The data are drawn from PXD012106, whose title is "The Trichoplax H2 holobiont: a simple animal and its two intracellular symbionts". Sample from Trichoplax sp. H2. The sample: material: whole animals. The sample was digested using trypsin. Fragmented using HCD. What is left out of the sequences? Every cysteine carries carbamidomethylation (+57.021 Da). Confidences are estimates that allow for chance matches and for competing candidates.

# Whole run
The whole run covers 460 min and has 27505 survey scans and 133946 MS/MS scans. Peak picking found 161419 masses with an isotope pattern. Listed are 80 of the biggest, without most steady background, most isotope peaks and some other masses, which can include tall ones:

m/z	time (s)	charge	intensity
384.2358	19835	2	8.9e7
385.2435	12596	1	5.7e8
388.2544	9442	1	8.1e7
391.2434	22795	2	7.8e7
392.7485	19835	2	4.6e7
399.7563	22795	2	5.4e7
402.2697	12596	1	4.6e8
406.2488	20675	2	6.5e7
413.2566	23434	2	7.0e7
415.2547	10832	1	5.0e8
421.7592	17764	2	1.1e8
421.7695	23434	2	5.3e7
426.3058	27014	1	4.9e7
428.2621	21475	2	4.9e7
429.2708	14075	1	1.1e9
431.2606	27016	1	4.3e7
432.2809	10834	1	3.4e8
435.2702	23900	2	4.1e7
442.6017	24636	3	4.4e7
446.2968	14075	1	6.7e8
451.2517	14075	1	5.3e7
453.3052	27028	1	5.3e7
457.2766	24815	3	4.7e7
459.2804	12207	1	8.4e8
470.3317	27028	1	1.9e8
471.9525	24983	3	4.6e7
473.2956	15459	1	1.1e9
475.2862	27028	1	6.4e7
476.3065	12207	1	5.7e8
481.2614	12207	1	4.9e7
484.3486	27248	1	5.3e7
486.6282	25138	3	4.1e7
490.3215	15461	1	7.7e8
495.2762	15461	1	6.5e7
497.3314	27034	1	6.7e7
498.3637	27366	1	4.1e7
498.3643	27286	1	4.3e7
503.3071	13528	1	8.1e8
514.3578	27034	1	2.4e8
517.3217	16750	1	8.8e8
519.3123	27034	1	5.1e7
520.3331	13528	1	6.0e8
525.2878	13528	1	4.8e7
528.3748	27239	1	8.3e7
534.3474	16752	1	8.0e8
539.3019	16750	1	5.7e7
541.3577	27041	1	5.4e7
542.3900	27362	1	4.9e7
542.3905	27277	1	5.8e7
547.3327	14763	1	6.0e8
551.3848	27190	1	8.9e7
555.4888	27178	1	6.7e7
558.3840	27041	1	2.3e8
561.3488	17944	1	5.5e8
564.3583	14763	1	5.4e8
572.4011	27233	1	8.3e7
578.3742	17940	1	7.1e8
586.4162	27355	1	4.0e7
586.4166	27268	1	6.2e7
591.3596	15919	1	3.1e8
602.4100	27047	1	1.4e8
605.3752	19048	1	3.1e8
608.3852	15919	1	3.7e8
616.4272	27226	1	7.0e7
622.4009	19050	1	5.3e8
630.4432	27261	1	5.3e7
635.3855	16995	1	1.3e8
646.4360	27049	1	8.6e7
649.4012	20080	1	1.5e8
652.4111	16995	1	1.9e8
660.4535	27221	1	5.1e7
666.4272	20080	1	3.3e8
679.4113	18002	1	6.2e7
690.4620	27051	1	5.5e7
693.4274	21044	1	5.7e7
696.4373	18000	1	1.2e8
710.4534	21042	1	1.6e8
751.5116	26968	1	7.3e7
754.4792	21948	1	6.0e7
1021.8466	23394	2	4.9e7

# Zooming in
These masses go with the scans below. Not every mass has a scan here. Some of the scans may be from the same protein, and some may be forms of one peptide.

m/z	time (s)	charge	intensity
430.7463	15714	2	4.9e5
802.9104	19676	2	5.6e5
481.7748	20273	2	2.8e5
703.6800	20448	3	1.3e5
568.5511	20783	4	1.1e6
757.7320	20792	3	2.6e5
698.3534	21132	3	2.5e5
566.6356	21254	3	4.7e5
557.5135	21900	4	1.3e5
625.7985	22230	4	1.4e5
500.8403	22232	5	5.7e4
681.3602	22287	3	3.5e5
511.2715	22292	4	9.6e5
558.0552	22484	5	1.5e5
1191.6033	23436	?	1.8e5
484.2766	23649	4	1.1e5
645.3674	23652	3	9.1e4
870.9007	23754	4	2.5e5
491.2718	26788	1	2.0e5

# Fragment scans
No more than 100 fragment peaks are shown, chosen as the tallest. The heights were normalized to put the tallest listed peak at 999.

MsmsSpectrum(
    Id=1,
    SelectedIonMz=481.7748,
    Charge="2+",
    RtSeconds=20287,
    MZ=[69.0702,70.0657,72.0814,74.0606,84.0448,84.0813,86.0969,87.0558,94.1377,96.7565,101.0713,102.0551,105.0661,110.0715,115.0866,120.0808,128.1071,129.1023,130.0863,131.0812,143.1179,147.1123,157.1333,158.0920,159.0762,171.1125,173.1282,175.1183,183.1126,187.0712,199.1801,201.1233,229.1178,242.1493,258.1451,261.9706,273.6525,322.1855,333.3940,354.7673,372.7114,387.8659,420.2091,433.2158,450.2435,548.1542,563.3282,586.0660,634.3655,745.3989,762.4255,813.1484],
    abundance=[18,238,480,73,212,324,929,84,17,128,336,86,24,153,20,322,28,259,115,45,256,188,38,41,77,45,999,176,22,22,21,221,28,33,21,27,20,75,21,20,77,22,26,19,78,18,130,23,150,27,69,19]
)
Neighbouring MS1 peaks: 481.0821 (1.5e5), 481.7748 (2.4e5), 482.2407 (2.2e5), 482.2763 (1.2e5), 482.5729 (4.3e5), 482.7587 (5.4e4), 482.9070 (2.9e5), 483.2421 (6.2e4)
First choice: SLQALQFR - 99%
Peak identities: 84.0448: Imm-Q-NH3, 86.0969: Imm-L/I, 101.0713: Imm-Q, 120.0808: Imm-F, 158.0920: y1-NH3, 173.1282: a2, 175.1183: y1, 183.1126: b2-H2O, 201.1233: b2, 242.1493: int. LQ, 273.6525: y4-NH3(2+), 322.1855: y2, 433.2158: y3-NH3, 450.2435: y3, 563.3282: y4, 634.3655: y5, 745.3989: y6-NH3, 762.4255: y6

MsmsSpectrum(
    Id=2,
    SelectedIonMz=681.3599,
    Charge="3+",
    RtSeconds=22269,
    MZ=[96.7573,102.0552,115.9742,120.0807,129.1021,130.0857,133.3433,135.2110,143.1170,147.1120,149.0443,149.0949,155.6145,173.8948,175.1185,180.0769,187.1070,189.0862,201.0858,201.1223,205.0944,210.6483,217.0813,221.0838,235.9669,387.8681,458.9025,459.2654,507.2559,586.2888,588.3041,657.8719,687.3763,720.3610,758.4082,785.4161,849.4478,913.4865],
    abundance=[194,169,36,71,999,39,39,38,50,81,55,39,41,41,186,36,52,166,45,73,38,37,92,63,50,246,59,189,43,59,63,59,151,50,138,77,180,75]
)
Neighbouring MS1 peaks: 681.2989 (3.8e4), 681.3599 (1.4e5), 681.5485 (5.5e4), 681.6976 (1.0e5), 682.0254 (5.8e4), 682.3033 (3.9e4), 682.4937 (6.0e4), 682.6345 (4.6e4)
First choice: SEKQNLDRAEIAVEGLNR - 99%
Peak identities: 102.0552: Imm-E, 175.1185: y1, 189.0862: a2, 217.0813: b2, 459.2654: y4, 586.2888: b10(2+), 588.3041: y5, 687.3763: y6, 758.4082: y7, 785.4161: y14(2+), 849.4478: y15(2+), 913.4865: y16(2+)

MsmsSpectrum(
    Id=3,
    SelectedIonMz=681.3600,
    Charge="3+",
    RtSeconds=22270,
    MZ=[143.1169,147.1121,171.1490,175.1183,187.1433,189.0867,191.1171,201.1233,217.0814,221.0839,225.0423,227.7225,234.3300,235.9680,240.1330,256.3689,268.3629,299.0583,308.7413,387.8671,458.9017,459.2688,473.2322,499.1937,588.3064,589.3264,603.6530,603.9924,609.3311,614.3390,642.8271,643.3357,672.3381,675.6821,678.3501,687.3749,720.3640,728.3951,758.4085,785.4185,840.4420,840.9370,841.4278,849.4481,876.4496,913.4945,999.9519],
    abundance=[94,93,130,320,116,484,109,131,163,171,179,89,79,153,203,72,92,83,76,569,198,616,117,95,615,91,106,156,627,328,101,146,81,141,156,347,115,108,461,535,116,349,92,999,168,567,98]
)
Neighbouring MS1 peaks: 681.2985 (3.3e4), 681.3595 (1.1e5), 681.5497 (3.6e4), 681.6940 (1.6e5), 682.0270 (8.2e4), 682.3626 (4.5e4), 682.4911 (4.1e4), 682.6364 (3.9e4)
The same precursor as scan 2 and at about the same time. The peaks in common include that scan's y1, y4, y5, y6, y7, y14(2+), y15(2+) and y16(2+).
First choice: SEKQNLDRAEIAVEGLNR - 99%
Peak identities: 175.1183: y1, 189.0867: a2, 217.0814: b2, 459.2688: y4, 473.2322: b4, 588.3064: y5, 609.3311: y16(3+), 614.3390: y11(2+), 642.8271: b11(2+), 675.6821: prec-NH3(3+), 678.3501: b12(2+), 687.3749: y6, 728.3951: y13(2+), 758.4085: y7, 785.4185: y14(2+), 840.4420: y15-H2O(2+), 840.9370: y15-NH3(2+), 849.4481: y15(2+), 913.4945: y16(2+)

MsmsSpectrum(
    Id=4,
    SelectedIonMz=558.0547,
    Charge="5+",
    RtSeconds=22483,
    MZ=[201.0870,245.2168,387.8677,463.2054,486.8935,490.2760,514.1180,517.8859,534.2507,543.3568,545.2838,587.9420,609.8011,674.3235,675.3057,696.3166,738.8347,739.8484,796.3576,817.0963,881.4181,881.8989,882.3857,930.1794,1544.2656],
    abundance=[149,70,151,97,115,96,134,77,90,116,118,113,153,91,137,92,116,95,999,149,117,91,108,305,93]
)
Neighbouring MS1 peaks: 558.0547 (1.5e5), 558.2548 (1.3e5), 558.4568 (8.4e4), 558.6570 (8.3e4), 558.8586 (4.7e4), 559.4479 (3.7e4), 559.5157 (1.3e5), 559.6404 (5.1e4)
First choice: AEEMHQGLEGIDEEENKLRDQCR - 90%
Peak identities: 201.0870: b2, 463.2054: y3, 545.2838: y8(2+), 587.9420: y14(3+), 609.8011: y9(2+), 674.3235: y10(2+), 738.8347: y11(2+), 796.3576: y12(2+), 881.4181: y14(2+)

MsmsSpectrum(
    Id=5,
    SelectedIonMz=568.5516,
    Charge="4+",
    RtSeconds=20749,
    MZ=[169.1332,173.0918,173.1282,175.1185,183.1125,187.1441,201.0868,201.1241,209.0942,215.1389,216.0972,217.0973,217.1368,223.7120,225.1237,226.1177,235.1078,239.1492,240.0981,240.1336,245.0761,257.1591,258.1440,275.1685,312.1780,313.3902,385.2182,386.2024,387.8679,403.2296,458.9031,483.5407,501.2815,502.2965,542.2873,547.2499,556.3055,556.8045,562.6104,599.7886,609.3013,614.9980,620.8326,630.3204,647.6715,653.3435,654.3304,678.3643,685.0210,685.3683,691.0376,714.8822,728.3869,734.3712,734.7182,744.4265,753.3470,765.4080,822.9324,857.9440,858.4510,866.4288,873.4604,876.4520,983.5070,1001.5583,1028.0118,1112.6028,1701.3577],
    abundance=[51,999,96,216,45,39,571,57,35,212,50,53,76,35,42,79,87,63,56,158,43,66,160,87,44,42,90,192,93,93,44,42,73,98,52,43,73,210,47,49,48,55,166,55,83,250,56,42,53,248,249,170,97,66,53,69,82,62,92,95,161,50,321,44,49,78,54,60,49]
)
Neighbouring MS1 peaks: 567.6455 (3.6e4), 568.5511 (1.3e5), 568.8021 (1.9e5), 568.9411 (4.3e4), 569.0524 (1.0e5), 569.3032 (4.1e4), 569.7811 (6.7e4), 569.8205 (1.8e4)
First choice: AELDKANTGIEQKEELVQQK - 99%
Peak identities: 173.0918: a2, 201.0868: b2, 216.0972: int. NT, 257.1591: y2-H2O, 258.1440: y2-NH3, 275.1685: y2, 385.2182: y3-H2O, 386.2024: y3-NH3, 403.2296: y3, 501.2815: y8(2+), 502.2965: y4, 556.3055: y9-H2O(2+), 556.8045: y9-NH3(2+), 614.9980: y16(3+), 620.8326: y10-H2O(2+), 653.3435: y17(3+), 691.0376: y18(3+), 714.8822: y12(2+), 744.4265: y6, 765.4080: y13(2+), 857.9440: y15(2+), 858.4510: y15(2+)+i, 873.4604: y7, 876.4520: b16-H2O(2+), 1001.5583: y8, 1112.6028: y9-NH3

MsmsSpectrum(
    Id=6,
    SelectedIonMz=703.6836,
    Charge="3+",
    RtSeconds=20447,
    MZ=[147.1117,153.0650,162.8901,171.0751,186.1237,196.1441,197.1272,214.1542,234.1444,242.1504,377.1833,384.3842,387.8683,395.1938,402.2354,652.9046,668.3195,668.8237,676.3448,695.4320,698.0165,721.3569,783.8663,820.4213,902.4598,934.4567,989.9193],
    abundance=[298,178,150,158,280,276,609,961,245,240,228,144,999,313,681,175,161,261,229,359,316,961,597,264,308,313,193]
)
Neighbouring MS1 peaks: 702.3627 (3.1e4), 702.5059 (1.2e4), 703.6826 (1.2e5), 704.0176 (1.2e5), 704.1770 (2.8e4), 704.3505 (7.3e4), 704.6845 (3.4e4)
First choice: QLSTLTEQLDSSEKM[+15.9949]PASK - 90%
Peak identities: 147.1117: y1, 214.1542: a2, 234.1444: y2, 242.1504: b2, 395.1938: y7-NH3(2+), 402.2354: y4, 668.8237: y12(2+), 698.0165: prec-NH3(3+), 783.8663: y14(2+), 934.4567: y17(2+)

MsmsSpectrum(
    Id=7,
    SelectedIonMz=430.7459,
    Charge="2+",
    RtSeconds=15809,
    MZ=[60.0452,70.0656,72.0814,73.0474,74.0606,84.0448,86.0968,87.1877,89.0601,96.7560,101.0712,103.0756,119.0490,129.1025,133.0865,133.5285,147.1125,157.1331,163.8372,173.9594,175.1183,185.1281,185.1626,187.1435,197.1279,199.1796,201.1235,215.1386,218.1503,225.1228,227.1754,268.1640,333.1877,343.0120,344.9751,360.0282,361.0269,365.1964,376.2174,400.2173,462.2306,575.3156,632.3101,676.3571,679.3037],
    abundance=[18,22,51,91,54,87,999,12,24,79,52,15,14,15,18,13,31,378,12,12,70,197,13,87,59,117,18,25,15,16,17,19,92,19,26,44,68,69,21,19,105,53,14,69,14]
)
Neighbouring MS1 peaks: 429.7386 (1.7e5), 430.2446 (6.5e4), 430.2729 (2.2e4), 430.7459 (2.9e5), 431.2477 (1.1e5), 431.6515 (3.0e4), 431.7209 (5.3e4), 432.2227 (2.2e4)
First choice: LATLEGTR - 99%
Peak identities: 74.0606: Imm-T, 84.0448: Imm-E-H2O, 86.0968: Imm-L/I, 157.1331: a2, 175.1183: y1, 185.1281: b2, 187.1435: int. TL-CO, 197.1279: int. TL-H2O, 215.1386: int. TL, 268.1640: b3-H2O, 333.1877: y3, 365.1964: y7-H2O(2+), 462.2306: y4, 575.3156: y5, 676.3571: y6

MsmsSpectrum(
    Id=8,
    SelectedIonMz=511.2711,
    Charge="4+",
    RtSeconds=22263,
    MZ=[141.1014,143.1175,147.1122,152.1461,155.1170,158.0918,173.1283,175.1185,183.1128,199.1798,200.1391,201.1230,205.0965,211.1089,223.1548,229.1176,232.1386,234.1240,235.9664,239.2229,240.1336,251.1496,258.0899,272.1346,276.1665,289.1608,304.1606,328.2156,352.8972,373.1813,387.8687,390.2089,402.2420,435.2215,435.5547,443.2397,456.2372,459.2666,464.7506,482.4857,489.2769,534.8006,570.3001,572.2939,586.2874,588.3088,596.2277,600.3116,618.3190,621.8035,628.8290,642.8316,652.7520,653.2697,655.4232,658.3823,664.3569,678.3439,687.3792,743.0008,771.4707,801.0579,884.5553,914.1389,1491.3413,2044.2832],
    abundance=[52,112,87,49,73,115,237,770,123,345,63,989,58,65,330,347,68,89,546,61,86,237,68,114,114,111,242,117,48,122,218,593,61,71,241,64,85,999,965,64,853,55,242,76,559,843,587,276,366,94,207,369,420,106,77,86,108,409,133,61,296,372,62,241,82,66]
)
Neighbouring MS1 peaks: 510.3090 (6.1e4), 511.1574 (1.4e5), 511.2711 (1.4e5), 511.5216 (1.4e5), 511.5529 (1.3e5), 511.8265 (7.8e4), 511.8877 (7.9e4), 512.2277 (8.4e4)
The same neutral mass as scan 2, in a different charge state and at about the same time. Recurring here: that scan's b10(2+), y1, y4, y5 and y6.
First choice: SEKQNLDRAEIAVEGLNR - 90%
Peak identities: 158.0918: y1-NH3, 175.1185: y1, 272.1346: y2-NH3, 289.1608: y2, 402.2420: y3, 459.2666: y4, 570.3001: y5-H2O, 586.2874: b10(2+), 588.3088: y5, 642.8316: b11(2+), 678.3439: b12(2+), 687.3792: y6

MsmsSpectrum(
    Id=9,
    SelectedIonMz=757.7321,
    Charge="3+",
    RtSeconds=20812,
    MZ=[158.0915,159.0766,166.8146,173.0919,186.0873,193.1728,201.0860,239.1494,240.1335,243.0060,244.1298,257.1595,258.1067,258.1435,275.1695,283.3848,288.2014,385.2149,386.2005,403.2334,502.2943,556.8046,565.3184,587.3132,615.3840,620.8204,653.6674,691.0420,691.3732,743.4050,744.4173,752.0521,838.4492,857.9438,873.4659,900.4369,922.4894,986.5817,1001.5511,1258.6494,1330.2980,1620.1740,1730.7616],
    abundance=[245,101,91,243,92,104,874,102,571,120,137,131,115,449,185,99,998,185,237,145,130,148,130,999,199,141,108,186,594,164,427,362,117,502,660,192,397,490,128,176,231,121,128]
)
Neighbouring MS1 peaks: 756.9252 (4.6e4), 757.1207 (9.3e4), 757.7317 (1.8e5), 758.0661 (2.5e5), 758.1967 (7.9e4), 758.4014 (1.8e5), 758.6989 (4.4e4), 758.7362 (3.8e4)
The same neutral mass as scan 5, at another charge. The peaks in common include scan 5's b2, y2, y3, y4, y6, y7, y8 and y15(2+).
First choice: AELDKANTGIEQKEELVQQK - 99%
Peak identities: 158.0915: int. AN-CO, 159.0766: int. TG, 173.0919: a2, 186.0873: int. AN, 201.0860: b2, 244.1298: int. DK, 257.1595: y2-H2O, 258.1067: int. EQ, 258.1435: y2-NH3, 275.1695: y2, 385.2149: y3-H2O, 386.2005: y3-NH3, 403.2334: y3, 502.2943: y4, 556.8046: y9-NH3(2+), 565.3184: y9(2+), 615.3840: y5, 620.8204: y10-H2O(2+), 744.4173: y6, 752.0521: prec-NH3(3+), 857.9438: y15(2+), 873.4659: y7, 900.4369: b9, 1001.5511: y8, 1258.6494: y10

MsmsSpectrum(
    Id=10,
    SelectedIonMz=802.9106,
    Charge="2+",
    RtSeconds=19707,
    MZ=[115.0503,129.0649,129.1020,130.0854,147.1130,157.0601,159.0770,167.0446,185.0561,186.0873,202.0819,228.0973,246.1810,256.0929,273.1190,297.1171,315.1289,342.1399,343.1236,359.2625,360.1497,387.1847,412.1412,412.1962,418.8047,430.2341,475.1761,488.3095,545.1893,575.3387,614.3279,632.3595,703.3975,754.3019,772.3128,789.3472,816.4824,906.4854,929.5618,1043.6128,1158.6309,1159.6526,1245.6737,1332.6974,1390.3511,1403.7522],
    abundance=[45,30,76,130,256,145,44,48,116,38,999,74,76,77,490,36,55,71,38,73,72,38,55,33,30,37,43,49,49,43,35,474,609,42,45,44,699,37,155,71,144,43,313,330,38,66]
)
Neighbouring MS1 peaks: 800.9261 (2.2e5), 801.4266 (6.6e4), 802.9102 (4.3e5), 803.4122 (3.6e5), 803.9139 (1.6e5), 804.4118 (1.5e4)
First choice: SNASSDNLLAGSELVK - 75%; else another sequence or form - 25%
Peak identities: 129.0649: int. AG, 129.1020: y1-H2O, 130.0854: y1-NH3, 147.1130: y1, 159.0770: int. AS, 185.0561: b2-NH3, 186.0873: int. NA, 202.0819: b2, 246.1810: y2, 256.0929: b3-NH3, 273.1190: b3, 342.1399: b4-H2O, 343.1236: b4-NH3, 359.2625: y3, 360.1497: b4, 387.1847: int. GSEL, 488.3095: y4, 545.1893: b6-NH3, 575.3387: y5, 614.3279: y12-H2O(2+), 632.3595: y6, 703.3975: y7, 772.3128: b8-NH3, 789.3472: b8, 816.4824: y8, 929.5618: y9, 1043.6128: y10, 1158.6309: y11, 1245.6737: y12, 1332.6974: y13, 1403.7522: y14

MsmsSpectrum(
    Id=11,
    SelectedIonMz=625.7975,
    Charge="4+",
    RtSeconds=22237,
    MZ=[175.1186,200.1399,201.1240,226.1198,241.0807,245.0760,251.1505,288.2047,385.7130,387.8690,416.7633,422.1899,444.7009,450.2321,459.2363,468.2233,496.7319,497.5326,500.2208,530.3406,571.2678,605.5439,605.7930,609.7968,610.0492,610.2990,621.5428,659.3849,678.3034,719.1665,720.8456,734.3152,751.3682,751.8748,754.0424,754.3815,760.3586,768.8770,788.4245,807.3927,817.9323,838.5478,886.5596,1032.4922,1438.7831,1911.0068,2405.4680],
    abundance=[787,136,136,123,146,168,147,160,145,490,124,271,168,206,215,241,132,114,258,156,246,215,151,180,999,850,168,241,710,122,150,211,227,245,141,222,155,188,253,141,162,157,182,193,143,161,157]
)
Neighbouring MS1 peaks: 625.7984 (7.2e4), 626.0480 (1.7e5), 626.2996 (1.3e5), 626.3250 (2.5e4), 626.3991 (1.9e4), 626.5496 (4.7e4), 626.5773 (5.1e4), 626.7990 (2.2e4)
First choice: TRAEEM[+15.9949]HQGLEGIDEEENKLR - 99%
Peak identities: 175.1186: y1, 200.1399: y3-NH3(2+), 288.2047: y2, 385.7130: y6-H2O(2+), 450.2321: y7-H2O(2+), 459.2363: y7(2+), 500.2208: b8(2+), 530.3406: y4, 609.7968: prec-CH4SO(4+), 621.5428: prec-NH3(4+), 659.3849: y5, 678.3034: b12(2+), 734.3152: b6, 751.3682: y13(2+), 751.8748: y13(2+)+i, 788.4245: y6, 1032.4922: y8

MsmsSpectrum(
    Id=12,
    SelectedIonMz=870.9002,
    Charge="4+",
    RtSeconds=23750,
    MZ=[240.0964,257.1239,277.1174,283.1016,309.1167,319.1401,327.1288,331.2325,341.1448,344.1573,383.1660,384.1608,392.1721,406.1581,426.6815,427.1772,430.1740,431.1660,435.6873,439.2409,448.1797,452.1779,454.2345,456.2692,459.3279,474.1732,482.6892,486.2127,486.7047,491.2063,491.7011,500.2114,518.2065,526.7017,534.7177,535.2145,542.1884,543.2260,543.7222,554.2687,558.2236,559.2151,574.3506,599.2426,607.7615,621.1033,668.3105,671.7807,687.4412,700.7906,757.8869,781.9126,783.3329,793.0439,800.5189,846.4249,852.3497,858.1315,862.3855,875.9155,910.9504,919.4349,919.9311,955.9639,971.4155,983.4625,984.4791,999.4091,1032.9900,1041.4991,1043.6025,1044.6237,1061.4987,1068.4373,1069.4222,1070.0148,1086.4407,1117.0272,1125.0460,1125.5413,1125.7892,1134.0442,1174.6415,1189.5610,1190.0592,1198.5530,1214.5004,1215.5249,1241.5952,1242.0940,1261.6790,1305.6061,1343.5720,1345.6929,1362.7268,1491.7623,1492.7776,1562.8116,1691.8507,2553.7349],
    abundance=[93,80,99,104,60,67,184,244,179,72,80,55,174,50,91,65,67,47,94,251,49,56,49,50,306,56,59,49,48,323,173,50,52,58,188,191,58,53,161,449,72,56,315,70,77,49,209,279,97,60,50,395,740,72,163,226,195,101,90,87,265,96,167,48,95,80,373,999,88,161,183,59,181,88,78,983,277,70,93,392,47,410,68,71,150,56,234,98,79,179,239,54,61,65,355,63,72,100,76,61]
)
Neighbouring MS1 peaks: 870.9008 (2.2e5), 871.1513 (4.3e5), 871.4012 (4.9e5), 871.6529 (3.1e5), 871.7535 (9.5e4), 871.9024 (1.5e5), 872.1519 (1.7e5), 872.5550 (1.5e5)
First choice: RAPNDNDSESQQGNFEEAETSMNELIDKLAK - 99%
Peak identities: 257.1239: int. QQ, 277.1174: int. FE, 319.1401: int. GNF, 327.1288: int. PND, 331.2325: y3, 344.1573: int. SQQ, 383.1660: b7-H2O(2+), 392.1721: b7(2+), 406.1581: int. FEE, 426.6815: b8-H2O(2+), 427.1772: b8-NH3(2+), 435.6873: b8(2+), 439.2409: b4, 448.1797: int. GNFE, 459.3279: y4, 491.2063: b9-H2O(2+), 491.7011: b9-NH3(2+), 500.2114: b9(2+), 534.7177: b10-H2O(2+), 535.2145: b10-NH3(2+), 543.7222: b10(2+), 554.2687: b5, 574.3506: y5, 599.2426: b11-NH3(2+), 607.7615: b11(2+), 668.3105: b6, 671.7807: b12(2+), 687.4412: y6, 781.9126: y14(2+), 783.3329: b7, 800.5189: y7, 846.4249: y15(2+), 852.3497: b8-H2O, 910.9504: y16(2+), 971.4155: a9, 984.4791: y17(2+), 999.4091: b9, 1032.9900: y18-NH3(2+), 1041.4991: y18(2+), 1043.6025: y9, 1061.4987: y19-NH3(2+), 1068.4373: b10-H2O, 1069.4222: b10-NH3, 1070.0148: y19(2+), 1086.4407: b10, 1125.0460: y20-H2O(2+), 1125.5413: y20-NH3(2+), 1134.0442: y20(2+), 1174.6415: y10, 1189.5610: y21-NH3(2+), 1190.0592: y21-NH3(2+)+i, 1214.5004: b11, 1241.5952: y22(2+), 1242.0940: y22(2+)+i, 1261.6790: y11, 1345.6929: y12-NH3, 1362.7268: y12, 1491.7623: y13, 1492.7776: y13+i, 1562.8116: y14, 1691.8507: y15

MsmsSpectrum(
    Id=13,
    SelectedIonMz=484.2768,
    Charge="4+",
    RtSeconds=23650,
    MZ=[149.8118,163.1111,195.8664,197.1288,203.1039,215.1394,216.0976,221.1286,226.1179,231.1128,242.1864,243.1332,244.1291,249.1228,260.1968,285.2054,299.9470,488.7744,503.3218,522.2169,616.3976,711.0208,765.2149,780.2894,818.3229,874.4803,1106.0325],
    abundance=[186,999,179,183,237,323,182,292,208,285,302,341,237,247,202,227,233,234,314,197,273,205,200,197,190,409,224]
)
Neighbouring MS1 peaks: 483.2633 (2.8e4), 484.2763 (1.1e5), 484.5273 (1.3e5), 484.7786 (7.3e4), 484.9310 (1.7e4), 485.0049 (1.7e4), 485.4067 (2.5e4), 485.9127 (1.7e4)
First choice: LKIEISQFTEEIDKIK - 90%
Peak identities: 242.1864: b2, 260.1968: y2, 503.3218: y4, 616.3976: y5, 874.4803: y7

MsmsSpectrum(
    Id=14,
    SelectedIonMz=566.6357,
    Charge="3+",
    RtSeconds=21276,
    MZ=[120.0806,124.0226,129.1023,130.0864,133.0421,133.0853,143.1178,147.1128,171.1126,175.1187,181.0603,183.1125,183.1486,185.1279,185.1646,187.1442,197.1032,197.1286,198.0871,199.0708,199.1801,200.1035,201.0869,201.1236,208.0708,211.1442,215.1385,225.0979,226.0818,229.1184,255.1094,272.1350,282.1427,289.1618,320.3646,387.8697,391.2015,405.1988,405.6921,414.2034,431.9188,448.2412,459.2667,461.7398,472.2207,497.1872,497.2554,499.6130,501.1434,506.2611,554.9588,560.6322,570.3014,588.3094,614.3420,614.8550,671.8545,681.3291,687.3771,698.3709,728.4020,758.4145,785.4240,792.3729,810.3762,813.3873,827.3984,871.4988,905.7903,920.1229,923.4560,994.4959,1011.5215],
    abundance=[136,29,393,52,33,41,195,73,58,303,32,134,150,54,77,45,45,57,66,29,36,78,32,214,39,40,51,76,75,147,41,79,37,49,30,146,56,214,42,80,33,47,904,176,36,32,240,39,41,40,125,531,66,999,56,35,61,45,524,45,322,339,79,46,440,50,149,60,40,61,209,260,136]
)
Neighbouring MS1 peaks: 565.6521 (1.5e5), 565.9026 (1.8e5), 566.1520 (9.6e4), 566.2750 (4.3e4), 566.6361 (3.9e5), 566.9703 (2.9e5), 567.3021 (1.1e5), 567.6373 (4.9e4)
Relative to scan 8, the neutral mass is about 344.17 Da lighter. The peaks in common include scan 8's y1, y2, y4, y5 and y6. Moved by the same mass, divided by the ion's charge: that scan's b10(2+) to 414.2034 (b7(2+) here), b12(2+) to 506.2611 (b9(2+) here).
First choice: QNLDRAEIAVEGLNR - 99%
Peak identities: 143.1178: int. AV-CO, 171.1126: int. AV, 175.1187: y1, 185.1279: int. IA, 201.0869: int. AE, 201.1236: int. LD-CO, 225.0979: b2-H2O, 226.0818: b2-NH3, 229.1184: int. LD, 272.1350: y2-NH3, 289.1618: y2, 405.1988: b7-H2O(2+), 405.6921: b7-NH3(2+), 414.2034: b7(2+), 448.2412: y12(3+), 459.2667: y4, 461.7398: b8-H2O(2+), 497.2554: b9-H2O(2+), 506.2611: b9(2+), 560.6322: prec-H2O(3+), 570.3014: y5-H2O, 588.3094: y5, 614.3420: y11(2+), 671.8545: y12(2+), 681.3291: b6-NH3, 687.3771: y6, 728.4020: y13(2+), 758.4145: y7, 785.4240: y14(2+), 810.3762: b7-NH3, 827.3984: b7, 871.4988: y8, 923.4560: b8-NH3, 994.4959: b9-NH3, 1011.5215: b9

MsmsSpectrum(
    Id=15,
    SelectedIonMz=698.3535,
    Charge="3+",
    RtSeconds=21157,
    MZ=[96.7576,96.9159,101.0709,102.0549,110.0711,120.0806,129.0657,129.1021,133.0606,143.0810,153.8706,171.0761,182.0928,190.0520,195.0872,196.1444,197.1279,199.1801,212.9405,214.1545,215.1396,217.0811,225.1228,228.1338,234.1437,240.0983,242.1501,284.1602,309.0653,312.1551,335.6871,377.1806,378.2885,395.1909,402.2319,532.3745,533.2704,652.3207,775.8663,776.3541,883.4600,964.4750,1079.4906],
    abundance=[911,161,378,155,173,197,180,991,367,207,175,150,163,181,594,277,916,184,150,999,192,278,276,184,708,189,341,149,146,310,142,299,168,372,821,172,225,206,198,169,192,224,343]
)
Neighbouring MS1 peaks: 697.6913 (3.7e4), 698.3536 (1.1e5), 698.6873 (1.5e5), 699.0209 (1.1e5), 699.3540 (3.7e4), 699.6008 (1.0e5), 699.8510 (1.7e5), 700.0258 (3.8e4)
Compared with scan 6, this peptide measures about 15.99 Da lighter. Recurring here: scan 6's b2, y2 and y4. Shifted by that mass, divided by the ion's charge: that scan's y14(2+) to 775.8663.
First choice: QLSTLTEQLDSSEKMPASK - 90%
Peak identities: 101.0709: a1, 102.0549: Imm-E, 129.1021: y1-H2O, 214.1545: a2, 225.1228: b2-NH3, 234.1437: y2, 242.1501: b2, 312.1551: b3-NH3, 402.2319: y4, 533.2704: y5, 775.8663: y14(2+), 964.4750: y9, 1079.4906: y10

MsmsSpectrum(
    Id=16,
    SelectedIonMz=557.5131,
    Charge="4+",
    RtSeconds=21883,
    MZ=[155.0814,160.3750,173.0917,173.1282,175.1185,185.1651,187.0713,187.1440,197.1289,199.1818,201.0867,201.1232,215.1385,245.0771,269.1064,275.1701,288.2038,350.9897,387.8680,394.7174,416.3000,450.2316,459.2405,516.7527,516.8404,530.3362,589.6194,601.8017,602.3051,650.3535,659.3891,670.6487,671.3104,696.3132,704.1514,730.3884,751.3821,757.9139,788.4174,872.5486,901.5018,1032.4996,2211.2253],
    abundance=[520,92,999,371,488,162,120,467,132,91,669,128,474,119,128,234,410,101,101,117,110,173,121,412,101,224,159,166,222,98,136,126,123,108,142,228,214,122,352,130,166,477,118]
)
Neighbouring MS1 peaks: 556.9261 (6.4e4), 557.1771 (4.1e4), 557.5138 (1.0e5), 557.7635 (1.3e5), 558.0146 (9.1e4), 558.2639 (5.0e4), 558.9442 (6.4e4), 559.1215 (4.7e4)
Relative to scan 4, this peptide measures about 559.21 Da lighter. The peaks in common include that scan's b2. Moved by the same mass, divided by the ion's charge: that scan's y10(2+) to 394.7174 (y6(2+) here), y12(2+) to 516.7527 (y8(2+) here), y14(2+) to 601.8017 (y10(2+) here).
First choice: AEEMHQGLEGIDEEENKLR - 99%
Peak identities: 173.0917: a2, 175.1185: y1, 187.0713: int. EG, 201.0867: b2, 245.0771: int. DE, 269.1064: int. MH, 288.2038: y2, 394.7174: y6(2+), 416.3000: y3, 450.2316: y7-H2O(2+), 459.2405: y7(2+), 516.7527: y8(2+), 530.3362: y4, 589.6194: y15(3+), 601.8017: y10(2+), 602.3051: y10(2+)+i, 659.3891: y5, 751.3821: y13(2+), 788.4174: y6, 1032.4996: y8

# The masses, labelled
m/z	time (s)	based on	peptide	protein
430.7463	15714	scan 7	LATLEGTR	Uncharacterized protein (B3S747)
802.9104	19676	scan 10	SNASSDNLLAGSELVK (uncertain)	-
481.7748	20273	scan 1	SLQALQFR	Uncharacterized protein (B3S747)
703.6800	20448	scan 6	QLSTLTEQLDSSEKM[+15.9949]PASK	Uncharacterized protein (B3S747)
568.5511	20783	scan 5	AELDKANTGIEQKEELVQQK	Uncharacterized protein (B3S747)
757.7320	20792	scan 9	AELDKANTGIEQKEELVQQK	Uncharacterized protein (B3S747)
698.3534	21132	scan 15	QLSTLTEQLDSSEKMPASK	Uncharacterized protein (B3S747)
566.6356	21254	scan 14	QNLDRAEIAVEGLNR	Uncharacterized protein (B3S747)
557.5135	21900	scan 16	AEEMHQGLEGIDEEENKLR	Uncharacterized protein (B3S747)
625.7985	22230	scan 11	TRAEEM[+15.9949]HQGLEGIDEEENKLR	Uncharacterized protein (B3S747)
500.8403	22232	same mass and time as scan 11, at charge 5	TRAEEM[+15.9949]HQGLEGIDEEENKLR	Uncharacterized protein (B3S747)
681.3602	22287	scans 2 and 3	SEKQNLDRAEIAVEGLNR	Uncharacterized protein (B3S747)
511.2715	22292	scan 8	SEKQNLDRAEIAVEGLNR	Uncharacterized protein (B3S747)
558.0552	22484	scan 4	AEEMHQGLEGIDEEENKLRDQCR	Uncharacterized protein (B3S747)
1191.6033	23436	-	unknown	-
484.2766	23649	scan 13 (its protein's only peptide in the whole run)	LKIEISQFTEEIDKIK	Dynactin subunit 2 (B3RTA3) (rests on one peptide)
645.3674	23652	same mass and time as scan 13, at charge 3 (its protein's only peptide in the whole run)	LKIEISQFTEEIDKIK	Dynactin subunit 2 (B3RTA3) (rests on one peptide)
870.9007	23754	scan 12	RAPNDNDSESQQGNFEEAETSMNELIDKLAK	Uncharacterized protein (B3S747)
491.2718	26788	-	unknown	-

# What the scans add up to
- Scans 1, 2, 3, 4, 5, 6, 7, 8, 9, 11, 12, 14, 15 and 16: 10 peptides of Uncharacterized protein (TRIADDRAFT_60038, B3S747, Trichoplax adhaerens). These scans cover residues 15-33, 85-163 and 193-223 of its 263 residues.